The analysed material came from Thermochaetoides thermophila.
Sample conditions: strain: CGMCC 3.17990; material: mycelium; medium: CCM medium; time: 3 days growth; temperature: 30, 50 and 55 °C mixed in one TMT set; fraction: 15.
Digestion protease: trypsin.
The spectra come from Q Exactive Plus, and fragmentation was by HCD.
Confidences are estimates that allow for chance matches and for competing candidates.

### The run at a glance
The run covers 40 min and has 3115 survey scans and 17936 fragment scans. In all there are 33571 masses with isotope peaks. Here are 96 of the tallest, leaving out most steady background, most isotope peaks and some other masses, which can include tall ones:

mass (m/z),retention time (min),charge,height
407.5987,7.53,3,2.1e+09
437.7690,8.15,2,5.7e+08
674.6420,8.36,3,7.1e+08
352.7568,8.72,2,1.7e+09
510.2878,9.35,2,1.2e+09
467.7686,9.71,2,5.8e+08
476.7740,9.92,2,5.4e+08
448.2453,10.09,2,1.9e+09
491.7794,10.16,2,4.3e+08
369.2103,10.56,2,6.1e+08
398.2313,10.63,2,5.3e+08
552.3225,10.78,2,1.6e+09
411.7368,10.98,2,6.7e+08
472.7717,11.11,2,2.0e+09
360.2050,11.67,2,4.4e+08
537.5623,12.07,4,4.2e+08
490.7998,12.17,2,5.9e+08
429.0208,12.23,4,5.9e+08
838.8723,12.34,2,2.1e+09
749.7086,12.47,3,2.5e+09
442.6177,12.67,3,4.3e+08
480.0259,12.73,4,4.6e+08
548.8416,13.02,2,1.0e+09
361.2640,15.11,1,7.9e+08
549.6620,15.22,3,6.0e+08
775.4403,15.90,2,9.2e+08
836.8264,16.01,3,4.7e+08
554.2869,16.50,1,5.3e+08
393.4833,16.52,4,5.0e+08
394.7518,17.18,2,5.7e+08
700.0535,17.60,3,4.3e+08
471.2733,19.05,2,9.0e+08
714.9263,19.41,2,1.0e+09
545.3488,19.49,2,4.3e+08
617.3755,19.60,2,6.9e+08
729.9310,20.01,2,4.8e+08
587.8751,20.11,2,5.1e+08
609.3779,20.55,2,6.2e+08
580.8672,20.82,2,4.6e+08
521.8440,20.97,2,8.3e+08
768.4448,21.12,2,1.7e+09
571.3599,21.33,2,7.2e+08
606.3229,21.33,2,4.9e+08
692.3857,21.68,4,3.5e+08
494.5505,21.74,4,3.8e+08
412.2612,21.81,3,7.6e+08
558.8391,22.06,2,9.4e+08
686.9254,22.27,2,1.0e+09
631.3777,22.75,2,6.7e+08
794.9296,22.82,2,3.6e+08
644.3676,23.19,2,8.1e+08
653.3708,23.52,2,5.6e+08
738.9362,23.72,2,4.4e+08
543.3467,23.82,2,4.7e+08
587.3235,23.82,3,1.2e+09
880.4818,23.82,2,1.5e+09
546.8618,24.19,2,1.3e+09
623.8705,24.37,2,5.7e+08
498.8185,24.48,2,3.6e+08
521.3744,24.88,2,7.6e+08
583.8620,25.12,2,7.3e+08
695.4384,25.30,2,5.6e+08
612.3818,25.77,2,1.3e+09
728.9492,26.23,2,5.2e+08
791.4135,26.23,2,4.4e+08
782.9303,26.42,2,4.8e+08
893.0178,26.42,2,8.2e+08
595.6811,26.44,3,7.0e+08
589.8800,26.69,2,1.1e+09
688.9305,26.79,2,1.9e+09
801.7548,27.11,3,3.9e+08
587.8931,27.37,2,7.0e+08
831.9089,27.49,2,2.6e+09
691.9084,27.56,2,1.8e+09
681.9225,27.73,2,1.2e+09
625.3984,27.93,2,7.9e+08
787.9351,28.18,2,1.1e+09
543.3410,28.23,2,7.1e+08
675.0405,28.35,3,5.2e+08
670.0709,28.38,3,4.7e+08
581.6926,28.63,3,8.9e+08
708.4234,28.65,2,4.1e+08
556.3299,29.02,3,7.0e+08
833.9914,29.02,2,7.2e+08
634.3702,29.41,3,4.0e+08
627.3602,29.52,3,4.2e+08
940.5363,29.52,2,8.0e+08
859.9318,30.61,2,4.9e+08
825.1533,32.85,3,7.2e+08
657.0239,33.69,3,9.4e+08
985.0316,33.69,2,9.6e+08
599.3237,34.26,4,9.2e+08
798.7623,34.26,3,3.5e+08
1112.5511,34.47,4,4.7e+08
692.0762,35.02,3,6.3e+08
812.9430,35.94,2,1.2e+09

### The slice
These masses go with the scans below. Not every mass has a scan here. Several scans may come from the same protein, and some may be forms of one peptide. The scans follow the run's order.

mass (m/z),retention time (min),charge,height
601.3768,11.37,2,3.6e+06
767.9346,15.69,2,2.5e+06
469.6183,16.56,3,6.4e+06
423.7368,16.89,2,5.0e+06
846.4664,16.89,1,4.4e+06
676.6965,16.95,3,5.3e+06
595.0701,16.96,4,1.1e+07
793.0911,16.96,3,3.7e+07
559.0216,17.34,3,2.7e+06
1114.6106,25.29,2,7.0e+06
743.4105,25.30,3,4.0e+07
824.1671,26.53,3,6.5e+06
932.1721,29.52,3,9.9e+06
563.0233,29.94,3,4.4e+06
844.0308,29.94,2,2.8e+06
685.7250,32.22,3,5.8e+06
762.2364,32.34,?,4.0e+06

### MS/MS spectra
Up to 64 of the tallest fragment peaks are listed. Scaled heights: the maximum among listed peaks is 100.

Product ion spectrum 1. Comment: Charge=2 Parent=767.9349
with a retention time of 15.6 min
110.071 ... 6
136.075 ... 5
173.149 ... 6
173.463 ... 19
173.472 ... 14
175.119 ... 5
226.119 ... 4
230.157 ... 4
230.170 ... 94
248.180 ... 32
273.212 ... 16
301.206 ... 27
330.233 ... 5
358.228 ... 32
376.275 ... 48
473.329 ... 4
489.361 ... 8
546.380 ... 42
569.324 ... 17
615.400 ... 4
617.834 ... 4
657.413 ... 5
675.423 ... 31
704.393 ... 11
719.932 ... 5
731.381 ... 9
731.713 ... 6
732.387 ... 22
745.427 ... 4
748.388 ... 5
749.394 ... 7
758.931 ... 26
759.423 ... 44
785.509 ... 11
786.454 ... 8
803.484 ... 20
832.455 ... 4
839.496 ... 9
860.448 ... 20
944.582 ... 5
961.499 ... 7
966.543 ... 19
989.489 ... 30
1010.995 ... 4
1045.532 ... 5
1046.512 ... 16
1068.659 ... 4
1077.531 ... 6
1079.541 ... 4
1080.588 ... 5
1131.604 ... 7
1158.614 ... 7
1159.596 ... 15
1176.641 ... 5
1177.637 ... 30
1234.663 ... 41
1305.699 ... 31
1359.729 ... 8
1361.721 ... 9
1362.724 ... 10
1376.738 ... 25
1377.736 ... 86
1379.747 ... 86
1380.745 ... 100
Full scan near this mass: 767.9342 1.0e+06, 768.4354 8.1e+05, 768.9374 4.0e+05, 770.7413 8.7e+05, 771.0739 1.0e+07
Top candidate: [+229.1629]-AGPNYQEGLK[+229.1629] (firm)
Interpreted peaks: tag ion = 230.170, y1 = 376.275, p-NH3++ = 759.423, y3 = 546.380, y9 = 1234.663, b2 = 358.228, y4 = 675.423, y8 = 1177.637, b7 = 989.489, b1 = 301.206, p-H2O++ = 758.931, b5 = 732.387, b6 = 860.448, y5 = 803.484, y6 = 966.543, b4 = 569.324, a1 = 273.212, b8 = 1046.512, b9 = 1159.596, a5 = 704.393, y2 = 489.361, y5-NH3 = 786.454, a9 = 1131.604, a7 = 961.499, y7 = 1080.588, imm(Y) = 136.075, y4-H2O = 657.413, a2 = 330.233, a6 = 832.455, y9++ = 617.834

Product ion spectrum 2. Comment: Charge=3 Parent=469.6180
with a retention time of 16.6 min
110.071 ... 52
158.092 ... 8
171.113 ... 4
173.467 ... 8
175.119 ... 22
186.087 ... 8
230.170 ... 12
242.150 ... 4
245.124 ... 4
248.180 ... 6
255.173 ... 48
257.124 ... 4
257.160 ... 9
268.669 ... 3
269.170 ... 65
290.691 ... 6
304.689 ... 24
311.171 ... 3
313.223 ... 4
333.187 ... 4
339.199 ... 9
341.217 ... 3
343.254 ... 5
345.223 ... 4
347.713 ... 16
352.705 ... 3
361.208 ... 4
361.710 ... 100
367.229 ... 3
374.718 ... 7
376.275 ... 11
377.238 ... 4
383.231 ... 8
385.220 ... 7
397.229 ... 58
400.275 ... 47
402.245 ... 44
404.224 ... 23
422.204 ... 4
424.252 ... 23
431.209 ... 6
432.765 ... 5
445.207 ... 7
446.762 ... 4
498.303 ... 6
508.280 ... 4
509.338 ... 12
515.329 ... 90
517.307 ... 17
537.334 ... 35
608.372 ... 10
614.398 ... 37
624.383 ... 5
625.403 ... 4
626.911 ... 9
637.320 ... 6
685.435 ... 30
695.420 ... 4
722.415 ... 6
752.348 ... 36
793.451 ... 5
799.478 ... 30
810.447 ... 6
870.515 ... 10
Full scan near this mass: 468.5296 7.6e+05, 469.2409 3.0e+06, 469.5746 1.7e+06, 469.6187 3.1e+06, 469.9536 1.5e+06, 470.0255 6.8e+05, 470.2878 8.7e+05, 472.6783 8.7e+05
Top candidate: [+229.1629]-LGHANAVLGAVR (firm)
Interpreted peaks: b5++ = 361.710, y5 = 515.329, b3++ = 269.170, b6++ = 397.229, imm(H) = 110.071, b2 = 400.275, y4 = 402.245, y6 = 614.398, b3 = 537.334, y7 = 685.435, y8 = 799.478, b4++ = 304.689, y1 = 175.119, tag ion = 230.170, a3 = 509.338, y9 = 870.515, b4 = 608.372, y2-NH3 = 257.160, y1-NH3 = 158.092, int AN = 186.087, y4-NH3 = 385.220, y5-NH3 = 498.303, b5 = 722.415, b6 = 793.451, b1 = 343.254, int LGA = 242.150, int AV = 171.113, b7++ = 446.762, int ANA = 257.124, y3 = 345.223, int AVLG = 341.217, b5-H2O++ = 352.705

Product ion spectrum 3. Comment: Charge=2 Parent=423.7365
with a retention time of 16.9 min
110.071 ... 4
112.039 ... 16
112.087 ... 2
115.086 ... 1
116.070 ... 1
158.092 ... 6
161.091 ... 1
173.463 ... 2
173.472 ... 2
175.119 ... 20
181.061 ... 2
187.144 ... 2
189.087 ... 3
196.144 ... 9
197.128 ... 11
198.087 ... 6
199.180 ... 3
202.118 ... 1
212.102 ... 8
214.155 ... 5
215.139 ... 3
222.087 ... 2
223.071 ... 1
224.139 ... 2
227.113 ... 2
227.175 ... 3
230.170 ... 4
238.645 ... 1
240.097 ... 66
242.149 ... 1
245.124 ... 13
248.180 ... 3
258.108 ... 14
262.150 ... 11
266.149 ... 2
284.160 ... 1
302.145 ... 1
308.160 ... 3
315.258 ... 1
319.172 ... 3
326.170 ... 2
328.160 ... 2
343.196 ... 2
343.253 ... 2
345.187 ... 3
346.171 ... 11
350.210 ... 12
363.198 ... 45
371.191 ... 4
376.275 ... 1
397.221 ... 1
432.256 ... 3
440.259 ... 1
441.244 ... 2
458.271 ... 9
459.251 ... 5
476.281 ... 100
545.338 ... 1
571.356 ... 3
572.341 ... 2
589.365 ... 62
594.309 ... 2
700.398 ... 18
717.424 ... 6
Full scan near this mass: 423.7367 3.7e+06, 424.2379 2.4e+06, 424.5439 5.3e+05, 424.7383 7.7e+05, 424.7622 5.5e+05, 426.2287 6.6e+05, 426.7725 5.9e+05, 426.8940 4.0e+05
Top candidate: [+42.0106]-SQILTSR (firm)
Interpreted peaks: y4 = 476.281, b2-H2O = 240.097, y5 = 589.365, y3 = 363.198, y1 = 175.119, y6-NH3 = 700.398, b2 = 258.108, y2-NH3 = 245.124, y6-H2O++ = 350.210, y2 = 262.150, y3-NH3 = 346.171, int LT-H2O = 197.128, y4-H2O = 458.271, y1-NH3 = 158.092, y6 = 717.424, y4-NH3 = 459.251, int QI-CO = 214.155, b3 = 371.191, int TS = 189.087, int IL-CO = 199.180, y5-H2O = 571.356, y3-H2O = 345.187, int LT = 215.139, int IL = 227.175, int LT-CO = 187.144, y5-NH3 = 572.341, imm(R-NH3) = 112.087, a3 = 343.196, y4++ = 238.645, int TS-CO = 161.091, int QI = 242.149

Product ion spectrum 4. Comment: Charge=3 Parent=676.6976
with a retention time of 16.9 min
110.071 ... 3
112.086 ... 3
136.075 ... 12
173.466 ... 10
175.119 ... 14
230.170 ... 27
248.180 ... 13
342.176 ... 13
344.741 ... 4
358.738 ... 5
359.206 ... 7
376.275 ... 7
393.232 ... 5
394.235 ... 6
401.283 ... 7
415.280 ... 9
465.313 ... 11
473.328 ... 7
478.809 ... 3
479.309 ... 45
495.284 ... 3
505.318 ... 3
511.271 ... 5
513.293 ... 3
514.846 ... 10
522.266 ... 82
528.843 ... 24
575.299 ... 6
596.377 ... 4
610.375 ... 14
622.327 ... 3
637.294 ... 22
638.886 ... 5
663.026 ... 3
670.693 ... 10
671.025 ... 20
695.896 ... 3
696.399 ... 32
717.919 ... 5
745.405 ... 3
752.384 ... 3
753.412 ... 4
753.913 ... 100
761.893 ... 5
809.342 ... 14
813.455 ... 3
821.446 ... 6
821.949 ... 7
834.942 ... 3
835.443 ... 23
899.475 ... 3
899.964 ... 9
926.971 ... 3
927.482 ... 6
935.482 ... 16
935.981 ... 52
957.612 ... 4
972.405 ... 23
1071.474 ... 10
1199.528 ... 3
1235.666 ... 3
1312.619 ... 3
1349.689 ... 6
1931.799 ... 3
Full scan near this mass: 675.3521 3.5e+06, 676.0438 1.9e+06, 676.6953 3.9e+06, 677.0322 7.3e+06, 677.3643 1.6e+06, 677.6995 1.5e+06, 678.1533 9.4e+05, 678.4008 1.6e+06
Top candidate: [+229.1629]-EK[+229.1629]LQVYGDDYPSR (firm)
Interpreted peaks: b9++ = 753.913, y4 = 522.266, b4++ = 479.309, b8++ = 696.399, tag ion = 230.170, b5++ = 528.843, y8 = 972.405, b10++ = 835.443, y5 = 637.294, p-NH3+++ = 671.025, b6++ = 610.375, y7 = 809.342, y1 = 175.119, y3-NH3 = 342.176, imm(Y) = 136.075, y9 = 1071.474, p-H2O+++ = 670.693, b3++ = 415.280, y3 = 359.206, b12++ = 927.482, b2++ = 358.738, b7++ = 638.886, b4 = 957.612, y11 = 1312.619, y10 = 1199.528, b9-NH3++ = 745.405, imm(R-NH3) = 112.086

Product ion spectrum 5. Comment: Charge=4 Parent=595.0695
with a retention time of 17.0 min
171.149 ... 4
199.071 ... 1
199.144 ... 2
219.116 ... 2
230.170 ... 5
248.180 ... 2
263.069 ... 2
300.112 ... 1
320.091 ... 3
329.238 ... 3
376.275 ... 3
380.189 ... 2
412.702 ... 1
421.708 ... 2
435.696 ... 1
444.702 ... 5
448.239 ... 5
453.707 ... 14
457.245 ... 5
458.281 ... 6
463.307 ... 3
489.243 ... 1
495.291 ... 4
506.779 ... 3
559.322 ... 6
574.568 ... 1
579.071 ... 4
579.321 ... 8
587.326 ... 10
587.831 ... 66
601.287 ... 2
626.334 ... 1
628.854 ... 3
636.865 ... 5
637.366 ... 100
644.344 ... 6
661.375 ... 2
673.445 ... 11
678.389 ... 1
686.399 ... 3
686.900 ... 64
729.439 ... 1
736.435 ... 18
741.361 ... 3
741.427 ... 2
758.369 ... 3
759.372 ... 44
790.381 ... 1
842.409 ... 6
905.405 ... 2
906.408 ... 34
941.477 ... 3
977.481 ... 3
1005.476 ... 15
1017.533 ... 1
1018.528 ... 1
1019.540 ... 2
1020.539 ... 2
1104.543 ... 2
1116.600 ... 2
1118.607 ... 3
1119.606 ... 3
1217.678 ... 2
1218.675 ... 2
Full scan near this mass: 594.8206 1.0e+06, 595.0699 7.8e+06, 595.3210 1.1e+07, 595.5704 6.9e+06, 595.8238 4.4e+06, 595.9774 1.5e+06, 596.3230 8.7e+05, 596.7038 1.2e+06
Top candidate: [+229.1629]-VEEGDM[+15.9949]VVVGQC[+57.0215]RPLSK[+229.1629] (firm)
Interpreted peaks: y9++ = 637.366, y8++ = 587.831, y10++ = 686.900, b5 = 759.372, b6 = 906.408, y11++ = 736.435, b7 = 1005.476, y4 = 673.445, b3 = 587.326, y8-NH3++ = 579.321, y7++ = 559.322, b4 = 644.344, b2 = 458.281, b6-CH4SO = 842.409, tag ion = 230.170, p-CH4SO++++ = 579.071, y6++ = 495.291, int VV-CO = 171.149, b5-H2O = 741.361, int GDM[+15.9949] = 320.091, y9-NH3++ = 628.854, a7 = 977.481, b7-CH4SO = 941.477, b1 = 329.238, y1 = 376.275, y2 = 463.307, int DM[+15.9949] = 263.069, b8 = 1104.543, int VV = 199.144, b4-H2O = 626.334, y10-NH3++ = 678.389

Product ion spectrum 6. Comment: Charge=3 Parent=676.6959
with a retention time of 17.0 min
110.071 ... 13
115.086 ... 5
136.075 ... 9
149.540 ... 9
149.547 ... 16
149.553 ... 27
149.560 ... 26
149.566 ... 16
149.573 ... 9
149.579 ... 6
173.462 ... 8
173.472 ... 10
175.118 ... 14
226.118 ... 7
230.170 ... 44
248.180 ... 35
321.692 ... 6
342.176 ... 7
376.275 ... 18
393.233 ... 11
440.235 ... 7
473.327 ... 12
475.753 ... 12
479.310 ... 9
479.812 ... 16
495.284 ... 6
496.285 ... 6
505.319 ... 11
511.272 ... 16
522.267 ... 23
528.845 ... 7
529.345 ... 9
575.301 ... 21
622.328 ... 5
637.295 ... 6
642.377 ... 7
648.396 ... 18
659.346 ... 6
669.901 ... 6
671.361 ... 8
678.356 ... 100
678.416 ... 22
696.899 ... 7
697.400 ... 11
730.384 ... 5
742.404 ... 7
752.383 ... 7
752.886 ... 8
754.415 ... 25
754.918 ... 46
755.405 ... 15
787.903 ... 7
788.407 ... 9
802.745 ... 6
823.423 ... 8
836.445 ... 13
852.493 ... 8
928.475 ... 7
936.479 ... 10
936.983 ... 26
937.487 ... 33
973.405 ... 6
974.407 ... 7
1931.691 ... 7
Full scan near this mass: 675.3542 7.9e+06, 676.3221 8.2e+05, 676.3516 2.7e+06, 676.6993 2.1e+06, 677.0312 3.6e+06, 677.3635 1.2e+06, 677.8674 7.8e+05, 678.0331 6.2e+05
The same precursor as scan 4 and at about the same time. Recurring here: that scan's b4++, b5++, y1, y4 and y5.
Top candidate: [+229.1629]-EK[+229.1629]LQVYGDDYPSR (good)
Interpreted peaks: tag ion = 230.170, y4 = 522.267, y1 = 175.118, imm(Y) = 136.075, b4++ = 479.310, b5++ iso1 = 529.345, y3-NH3 = 342.176, b5++ = 528.845, y5 = 637.295

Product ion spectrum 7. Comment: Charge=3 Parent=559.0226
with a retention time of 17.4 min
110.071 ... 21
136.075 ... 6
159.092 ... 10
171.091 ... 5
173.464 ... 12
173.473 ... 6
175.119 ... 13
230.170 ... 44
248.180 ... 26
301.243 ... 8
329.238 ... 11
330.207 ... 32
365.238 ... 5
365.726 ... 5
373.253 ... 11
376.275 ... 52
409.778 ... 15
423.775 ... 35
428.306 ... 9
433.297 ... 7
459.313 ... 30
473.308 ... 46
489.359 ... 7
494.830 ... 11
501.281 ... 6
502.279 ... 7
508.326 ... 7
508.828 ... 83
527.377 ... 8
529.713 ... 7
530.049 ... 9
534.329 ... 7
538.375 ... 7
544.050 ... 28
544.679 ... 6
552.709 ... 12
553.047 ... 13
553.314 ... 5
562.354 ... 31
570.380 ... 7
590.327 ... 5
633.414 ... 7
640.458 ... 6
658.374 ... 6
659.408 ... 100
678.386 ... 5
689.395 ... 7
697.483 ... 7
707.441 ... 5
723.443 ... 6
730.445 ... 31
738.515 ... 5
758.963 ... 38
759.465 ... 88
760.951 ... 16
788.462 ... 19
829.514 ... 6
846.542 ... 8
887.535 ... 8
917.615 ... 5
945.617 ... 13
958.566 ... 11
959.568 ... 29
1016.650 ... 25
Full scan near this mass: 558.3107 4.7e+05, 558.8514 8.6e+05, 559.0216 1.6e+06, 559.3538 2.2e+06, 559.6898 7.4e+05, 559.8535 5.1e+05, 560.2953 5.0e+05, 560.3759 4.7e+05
Top candidate: [+229.1629]-K[+229.1629]ASTVAPWK[+229.1629] (firm)
Interpreted peaks: y3 = 659.408, b6++ = 508.828, y1 = 376.275, b5++ = 473.308, tag ion = 230.170, b4++ = 423.775, y3++ = 330.207, y4 = 730.445, y2 = 562.354, b6 = 1016.650, b5 = 945.617, b3++ = 373.253, imm(W) = 159.092, b4 = 846.542, b2-H2O = 640.458, y5 = 829.514, a5 = 917.615, y4++ = 365.726

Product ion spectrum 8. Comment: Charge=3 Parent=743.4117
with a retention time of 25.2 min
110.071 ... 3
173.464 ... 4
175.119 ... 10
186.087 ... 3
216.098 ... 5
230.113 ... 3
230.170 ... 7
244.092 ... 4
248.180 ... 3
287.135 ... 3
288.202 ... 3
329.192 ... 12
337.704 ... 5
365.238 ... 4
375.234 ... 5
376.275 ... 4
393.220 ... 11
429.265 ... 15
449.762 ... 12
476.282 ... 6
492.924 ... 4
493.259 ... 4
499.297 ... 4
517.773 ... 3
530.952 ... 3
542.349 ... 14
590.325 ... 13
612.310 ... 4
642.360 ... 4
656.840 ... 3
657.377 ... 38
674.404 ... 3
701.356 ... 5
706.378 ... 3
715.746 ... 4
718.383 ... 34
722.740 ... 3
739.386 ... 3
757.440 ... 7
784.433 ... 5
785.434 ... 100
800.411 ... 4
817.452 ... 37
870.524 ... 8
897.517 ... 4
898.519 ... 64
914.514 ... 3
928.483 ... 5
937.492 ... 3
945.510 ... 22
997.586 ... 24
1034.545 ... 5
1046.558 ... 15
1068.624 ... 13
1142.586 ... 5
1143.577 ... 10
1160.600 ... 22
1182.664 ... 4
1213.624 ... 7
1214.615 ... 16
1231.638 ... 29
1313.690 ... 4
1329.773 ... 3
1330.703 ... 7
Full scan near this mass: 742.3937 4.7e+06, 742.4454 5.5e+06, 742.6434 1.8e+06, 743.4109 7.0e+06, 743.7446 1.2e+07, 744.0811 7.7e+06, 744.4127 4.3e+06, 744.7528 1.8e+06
Top candidate: [+229.1629]-AQLDQLVANTQVQNTSIR (firm)
Interpreted peaks: b5 = 785.434, b6 = 898.519, b4 = 657.377, y7 = 817.452, y6 = 718.383, y11 = 1231.638, b7 = 997.586, y8 = 945.510, y10 = 1160.600, y11-NH3 = 1214.615, y9 = 1046.558, b2 = 429.265, b3 = 542.349, y5 = 590.325, b8 = 1068.624, y1 = 175.119, y10-NH3 = 1143.577, a6 = 870.524, y11-H2O = 1213.624, y12 = 1330.703, a5 = 757.440, tag ion = 230.170, y4 = 476.282, y3 = 375.234, int NT = 216.098, y6-NH3 = 701.356, y8-NH3 = 928.483, y10-H2O = 1142.586, b9 = 1182.664, int DQ = 244.092, y12-NH3 = 1313.690, int ANT = 287.135, y2 = 288.202, int AN = 186.087, int TQ = 230.113

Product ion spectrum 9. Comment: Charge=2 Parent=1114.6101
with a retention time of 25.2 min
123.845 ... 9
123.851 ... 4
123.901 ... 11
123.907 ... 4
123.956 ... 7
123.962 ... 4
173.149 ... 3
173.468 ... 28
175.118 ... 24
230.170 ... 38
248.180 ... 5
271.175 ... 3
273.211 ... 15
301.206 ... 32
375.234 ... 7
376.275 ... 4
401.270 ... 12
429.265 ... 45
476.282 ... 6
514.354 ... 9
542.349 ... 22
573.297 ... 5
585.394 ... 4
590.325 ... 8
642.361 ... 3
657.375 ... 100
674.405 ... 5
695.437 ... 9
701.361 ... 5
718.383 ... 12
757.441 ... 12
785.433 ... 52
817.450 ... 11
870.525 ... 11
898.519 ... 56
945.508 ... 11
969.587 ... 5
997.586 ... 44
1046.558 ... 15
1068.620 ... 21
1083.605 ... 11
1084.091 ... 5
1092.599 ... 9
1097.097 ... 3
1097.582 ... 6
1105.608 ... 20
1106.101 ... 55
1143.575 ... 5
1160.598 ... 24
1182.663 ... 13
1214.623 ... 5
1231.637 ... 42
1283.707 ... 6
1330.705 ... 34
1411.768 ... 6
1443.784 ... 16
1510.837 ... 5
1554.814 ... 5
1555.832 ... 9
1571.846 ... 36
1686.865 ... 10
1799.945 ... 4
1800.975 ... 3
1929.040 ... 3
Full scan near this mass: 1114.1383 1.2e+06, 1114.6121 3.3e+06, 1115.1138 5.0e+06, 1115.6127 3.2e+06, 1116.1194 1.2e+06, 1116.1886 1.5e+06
The same neutral mass as scan 8, in a different charge state and at about the same time. Recurring here: scan 8's y5, y6, y7, y8, y9, y10, y11 and y12.
Top candidate: [+229.1629]-AQLDQLVANTQVQNTSIR (firm)
Interpreted peaks: b4 = 657.375, b6 = 898.519, p-NH3++ = 1106.101, b5 = 785.433, b2 = 429.265, b7 = 997.586, y11 = 1231.637, tag ion = 230.170, y14 = 1571.846, y12 = 1330.705, b1 = 301.206, y1 = 175.118, y10 = 1160.598, b3 = 542.349, b8 = 1068.620, p-H2O++ = 1105.608, y13 = 1443.784, a1 = 273.211, y9 = 1046.558, b9 = 1182.663, y6 = 718.383, a2 = 401.270, a5 = 757.441, y7 = 817.450, y8 = 945.508, a6 = 870.525, y15 = 1686.865, a3 = 514.354, y5 = 590.325, y3 = 375.234, y4 = 476.282, b10 = 1283.707, b11 = 1411.768, y6-NH3 = 701.361, y5-NH3 = 573.297, y10-NH3 = 1143.575, y14-NH3 = 1554.814, a7 = 969.587, b12 = 1510.837, y16 = 1799.945, y2-NH3 = 271.175

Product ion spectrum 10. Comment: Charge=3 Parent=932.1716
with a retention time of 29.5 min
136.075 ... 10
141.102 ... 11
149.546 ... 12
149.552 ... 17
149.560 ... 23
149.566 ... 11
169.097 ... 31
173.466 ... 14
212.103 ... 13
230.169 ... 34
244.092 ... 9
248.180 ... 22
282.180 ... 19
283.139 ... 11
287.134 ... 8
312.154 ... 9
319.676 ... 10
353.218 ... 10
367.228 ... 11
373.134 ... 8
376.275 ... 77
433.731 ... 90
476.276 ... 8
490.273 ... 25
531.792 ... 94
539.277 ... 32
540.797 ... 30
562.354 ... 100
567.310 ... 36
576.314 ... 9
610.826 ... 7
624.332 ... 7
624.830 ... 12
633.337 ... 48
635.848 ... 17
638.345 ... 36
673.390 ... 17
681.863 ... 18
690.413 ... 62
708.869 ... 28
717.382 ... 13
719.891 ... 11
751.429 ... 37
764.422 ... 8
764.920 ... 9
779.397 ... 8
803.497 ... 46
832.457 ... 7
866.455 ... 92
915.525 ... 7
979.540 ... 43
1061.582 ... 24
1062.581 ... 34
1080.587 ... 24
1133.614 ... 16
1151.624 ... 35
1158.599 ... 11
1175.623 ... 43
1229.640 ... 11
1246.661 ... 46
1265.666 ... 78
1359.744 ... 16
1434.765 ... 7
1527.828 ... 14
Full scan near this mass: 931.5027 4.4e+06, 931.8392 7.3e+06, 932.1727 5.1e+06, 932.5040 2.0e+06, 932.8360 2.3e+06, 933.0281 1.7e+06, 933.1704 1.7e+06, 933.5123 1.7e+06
Top candidate: [+229.1629]-HGDVLDLTANPALANEELQWK[+229.1629] isolated at M+2 (firm)
Interpreted peaks: y2 = 562.354, b8-H2O++ = 531.792, b6 = 866.455, b6++ = 433.731, b10 = 1265.666, y1 = 376.275, y3 = 690.413, b10++ = 633.337, y8 = 1246.661, y4 = 803.497, b7 = 979.540, y7 = 1175.623, b5 = 751.429, b4 = 638.345, b9-H2O++ = 567.310, b9 = 1151.624, tag ion = 230.169, b8-H2O = 1062.581, b3 = 539.277, int PA = 169.097, b8++ = 540.797, b12-NH3++ = 708.869, b7++ = 490.273, y6 = 1061.582, b8 = 1080.587, int PAL = 282.180, b11++ = 681.863, y3-NH3 = 673.390, b9-H2O = 1133.614, y9 = 1359.744, y11 = 1527.828, b12++ = 717.382, int NP = 212.103, b10-H2O++ iso1 = 624.830, int PA-CO = 141.102, b1 = 367.228, int ANP = 283.139, y8-NH3 = 1229.640, y7-NH3 = 1158.599, b4++ = 319.676, int PALA = 353.218, b9++ = 576.314, int NE = 244.092, b13-H2O++ = 764.920, int TAN = 287.134, y11++ = 764.422, int NEE = 373.134, b10-H2O++ = 624.332

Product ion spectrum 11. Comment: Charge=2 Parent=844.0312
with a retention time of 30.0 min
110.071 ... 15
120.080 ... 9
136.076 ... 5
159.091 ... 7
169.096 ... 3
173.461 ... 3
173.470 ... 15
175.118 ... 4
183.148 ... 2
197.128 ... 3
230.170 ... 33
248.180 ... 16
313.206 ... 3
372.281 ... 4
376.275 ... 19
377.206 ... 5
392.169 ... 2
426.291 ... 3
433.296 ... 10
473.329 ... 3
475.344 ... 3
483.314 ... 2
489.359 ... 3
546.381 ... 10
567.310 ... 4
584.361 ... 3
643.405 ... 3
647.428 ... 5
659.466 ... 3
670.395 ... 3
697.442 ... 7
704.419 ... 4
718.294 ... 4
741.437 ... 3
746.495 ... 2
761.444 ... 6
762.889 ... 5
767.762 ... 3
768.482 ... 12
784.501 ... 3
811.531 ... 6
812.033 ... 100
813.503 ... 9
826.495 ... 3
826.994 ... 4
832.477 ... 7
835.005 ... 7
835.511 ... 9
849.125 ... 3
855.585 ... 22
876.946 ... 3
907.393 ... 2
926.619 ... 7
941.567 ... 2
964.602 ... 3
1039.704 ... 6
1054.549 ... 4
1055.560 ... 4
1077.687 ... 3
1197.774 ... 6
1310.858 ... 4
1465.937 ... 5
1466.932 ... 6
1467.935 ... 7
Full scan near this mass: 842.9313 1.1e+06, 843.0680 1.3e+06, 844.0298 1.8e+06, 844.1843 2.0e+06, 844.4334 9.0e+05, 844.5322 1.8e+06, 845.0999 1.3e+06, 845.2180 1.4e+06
Top candidate: [+229.1629]-M[+15.9949]IGTLAPVILGK[+229.1629] (firm)
Interpreted peaks: p-CH4SO++ = 812.033, tag ion = 230.170, y6 = 855.585, y1 = 376.275, b6-CH4SO = 768.482, y3 = 546.381, y2 = 433.296, p-NH3++ = 835.511, b6 = 832.477, b5-CH4SO = 697.442, y7 = 926.619, y8 = 1039.704, y10 = 1197.774, b5 = 761.444, b1 = 377.206, y11 = 1310.858, y4 = 659.466, b4-CH4SO = 584.361, b2-CH4SO = 426.291, b8-CH4SO = 964.602, b9-CH4SO = 1077.687, b3-CH4SO = 483.314

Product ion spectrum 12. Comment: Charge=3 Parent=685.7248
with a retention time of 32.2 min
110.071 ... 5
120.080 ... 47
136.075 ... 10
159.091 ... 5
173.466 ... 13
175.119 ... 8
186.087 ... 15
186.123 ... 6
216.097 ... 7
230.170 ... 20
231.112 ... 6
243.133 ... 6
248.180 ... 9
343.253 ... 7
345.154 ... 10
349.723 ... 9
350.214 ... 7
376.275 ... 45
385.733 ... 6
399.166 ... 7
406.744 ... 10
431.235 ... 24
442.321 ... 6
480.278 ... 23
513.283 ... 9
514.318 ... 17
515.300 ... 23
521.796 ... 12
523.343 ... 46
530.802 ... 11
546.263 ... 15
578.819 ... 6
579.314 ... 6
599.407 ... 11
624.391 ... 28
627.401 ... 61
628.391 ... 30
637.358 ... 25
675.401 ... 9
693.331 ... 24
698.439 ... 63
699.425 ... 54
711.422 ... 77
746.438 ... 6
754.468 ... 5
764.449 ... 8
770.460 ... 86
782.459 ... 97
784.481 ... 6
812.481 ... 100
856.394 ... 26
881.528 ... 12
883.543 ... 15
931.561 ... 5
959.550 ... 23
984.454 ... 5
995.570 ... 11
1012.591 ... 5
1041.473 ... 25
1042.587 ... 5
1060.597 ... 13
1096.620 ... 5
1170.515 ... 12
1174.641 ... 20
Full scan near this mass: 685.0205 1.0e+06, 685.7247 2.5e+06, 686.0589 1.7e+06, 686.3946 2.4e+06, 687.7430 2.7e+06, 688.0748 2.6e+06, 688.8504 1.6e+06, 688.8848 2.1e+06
Top candidate: [+229.1629]-IGGGIANFTNVASTFK[+229.1629] (firm)
Interpreted peaks: b7 = 812.481, y5 = 782.459, y4 = 711.422, b6 = 698.439, b5 = 627.401, imm(F) = 120.080, y2 = 523.343, y1 = 376.275, y3 = 624.391, b8 = 959.550, tag ion = 230.170, b10 = 1174.641, b4 = 514.318, int AN = 186.087, b9 = 1060.597, y6 = 881.528, a5 = 599.407, y7 = 995.570, y5-H2O = 764.449, int TN = 216.097, b1 = 343.253, a7 = 784.481, b9-H2O = 1042.587, y8 = 1096.620

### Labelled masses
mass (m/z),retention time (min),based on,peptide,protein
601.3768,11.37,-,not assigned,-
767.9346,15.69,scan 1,[+229.1629]-AGPNYQEGLK[+229.1629],ATP citrate synthase (G0S248)
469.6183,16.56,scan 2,[+229.1629]-LGHANAVLGAVR,t-SNARE coiled-coil homology domain-containing protein (G0SE89)
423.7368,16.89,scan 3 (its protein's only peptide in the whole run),[+42.0106]-SQILTSR,PAC1 (rests on one peptide)
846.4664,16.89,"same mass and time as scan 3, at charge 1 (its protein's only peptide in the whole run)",[+42.0106]-SQILTSR,PAC1 (rests on one peptide)
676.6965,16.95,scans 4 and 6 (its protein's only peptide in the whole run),[+229.1629]-EK[+229.1629]LQVYGDDYPSR,UDP-glucose 4-epimerase (G0S804) (rests on one peptide)
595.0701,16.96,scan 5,[+229.1629]-VEEGDM[+15.9949]VVVGQC[+57.0215]RPLSK[+229.1629],40S ribosomal protein S11-like protein (G0SF00)
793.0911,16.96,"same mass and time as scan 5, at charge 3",[+229.1629]-VEEGDM[+15.9949]VVVGQC[+57.0215]RPLSK[+229.1629],40S ribosomal protein S11-like protein (G0SF00)
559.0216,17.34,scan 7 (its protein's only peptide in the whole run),[+229.1629]-K[+229.1629]ASTVAPWK[+229.1629],NADH:flavin oxidoreductase/NADH oxidase N-terminal domain-containing protein (G0S9V6) (rests on one peptide)
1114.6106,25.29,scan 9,[+229.1629]-AQLDQLVANTQVQNTSIR,t-SNARE coiled-coil homology domain-containing protein (G0SE89)
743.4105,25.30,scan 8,[+229.1629]-AQLDQLVANTQVQNTSIR,t-SNARE coiled-coil homology domain-containing protein (G0SE89)
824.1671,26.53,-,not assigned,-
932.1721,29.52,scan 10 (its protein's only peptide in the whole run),[+229.1629]-HGDVLDLTANPALANEELQWK[+229.1629] isolated at M+2,UDP-glucose 4-epimerase (G0S804) (rests on one peptide)
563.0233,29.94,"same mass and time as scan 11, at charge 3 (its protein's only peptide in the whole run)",[+229.1629]-M[+15.9949]IGTLAPVILGK[+229.1629],Importin N-terminal domain-containing protein (G0S0Y8) (rests on one peptide)
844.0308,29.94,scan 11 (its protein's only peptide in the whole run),[+229.1629]-M[+15.9949]IGTLAPVILGK[+229.1629],Importin N-terminal domain-containing protein (G0S0Y8) (rests on one peptide)
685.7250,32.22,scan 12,[+229.1629]-IGGGIANFTNVASTFK[+229.1629],ATP citrate synthase (G0S248)
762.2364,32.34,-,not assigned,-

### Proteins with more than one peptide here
- Scans 1 and 12: 2 peptides of ATP citrate synthase (CTHT_0015970, G0S248, Chaetomium thermophilum). These scans cover residues 395-410 and 435-444 of its 489 residues.
- Scans 2, 8 and 9: 2 peptides of t-SNARE coiled-coil homology domain-containing protein (CTHT_0062890, G0SE89, Chaetomium thermophilum). These scans cover residues 129-146 and 239-250 of its 349 residues.
- Scans 4, 6 and 10: 2 peptides of UDP-glucose 4-epimerase (CTHT_0037640, G0S804, Chaetomium thermophilum). These scans cover residues 233-245 and 314-334 of its 375 residues.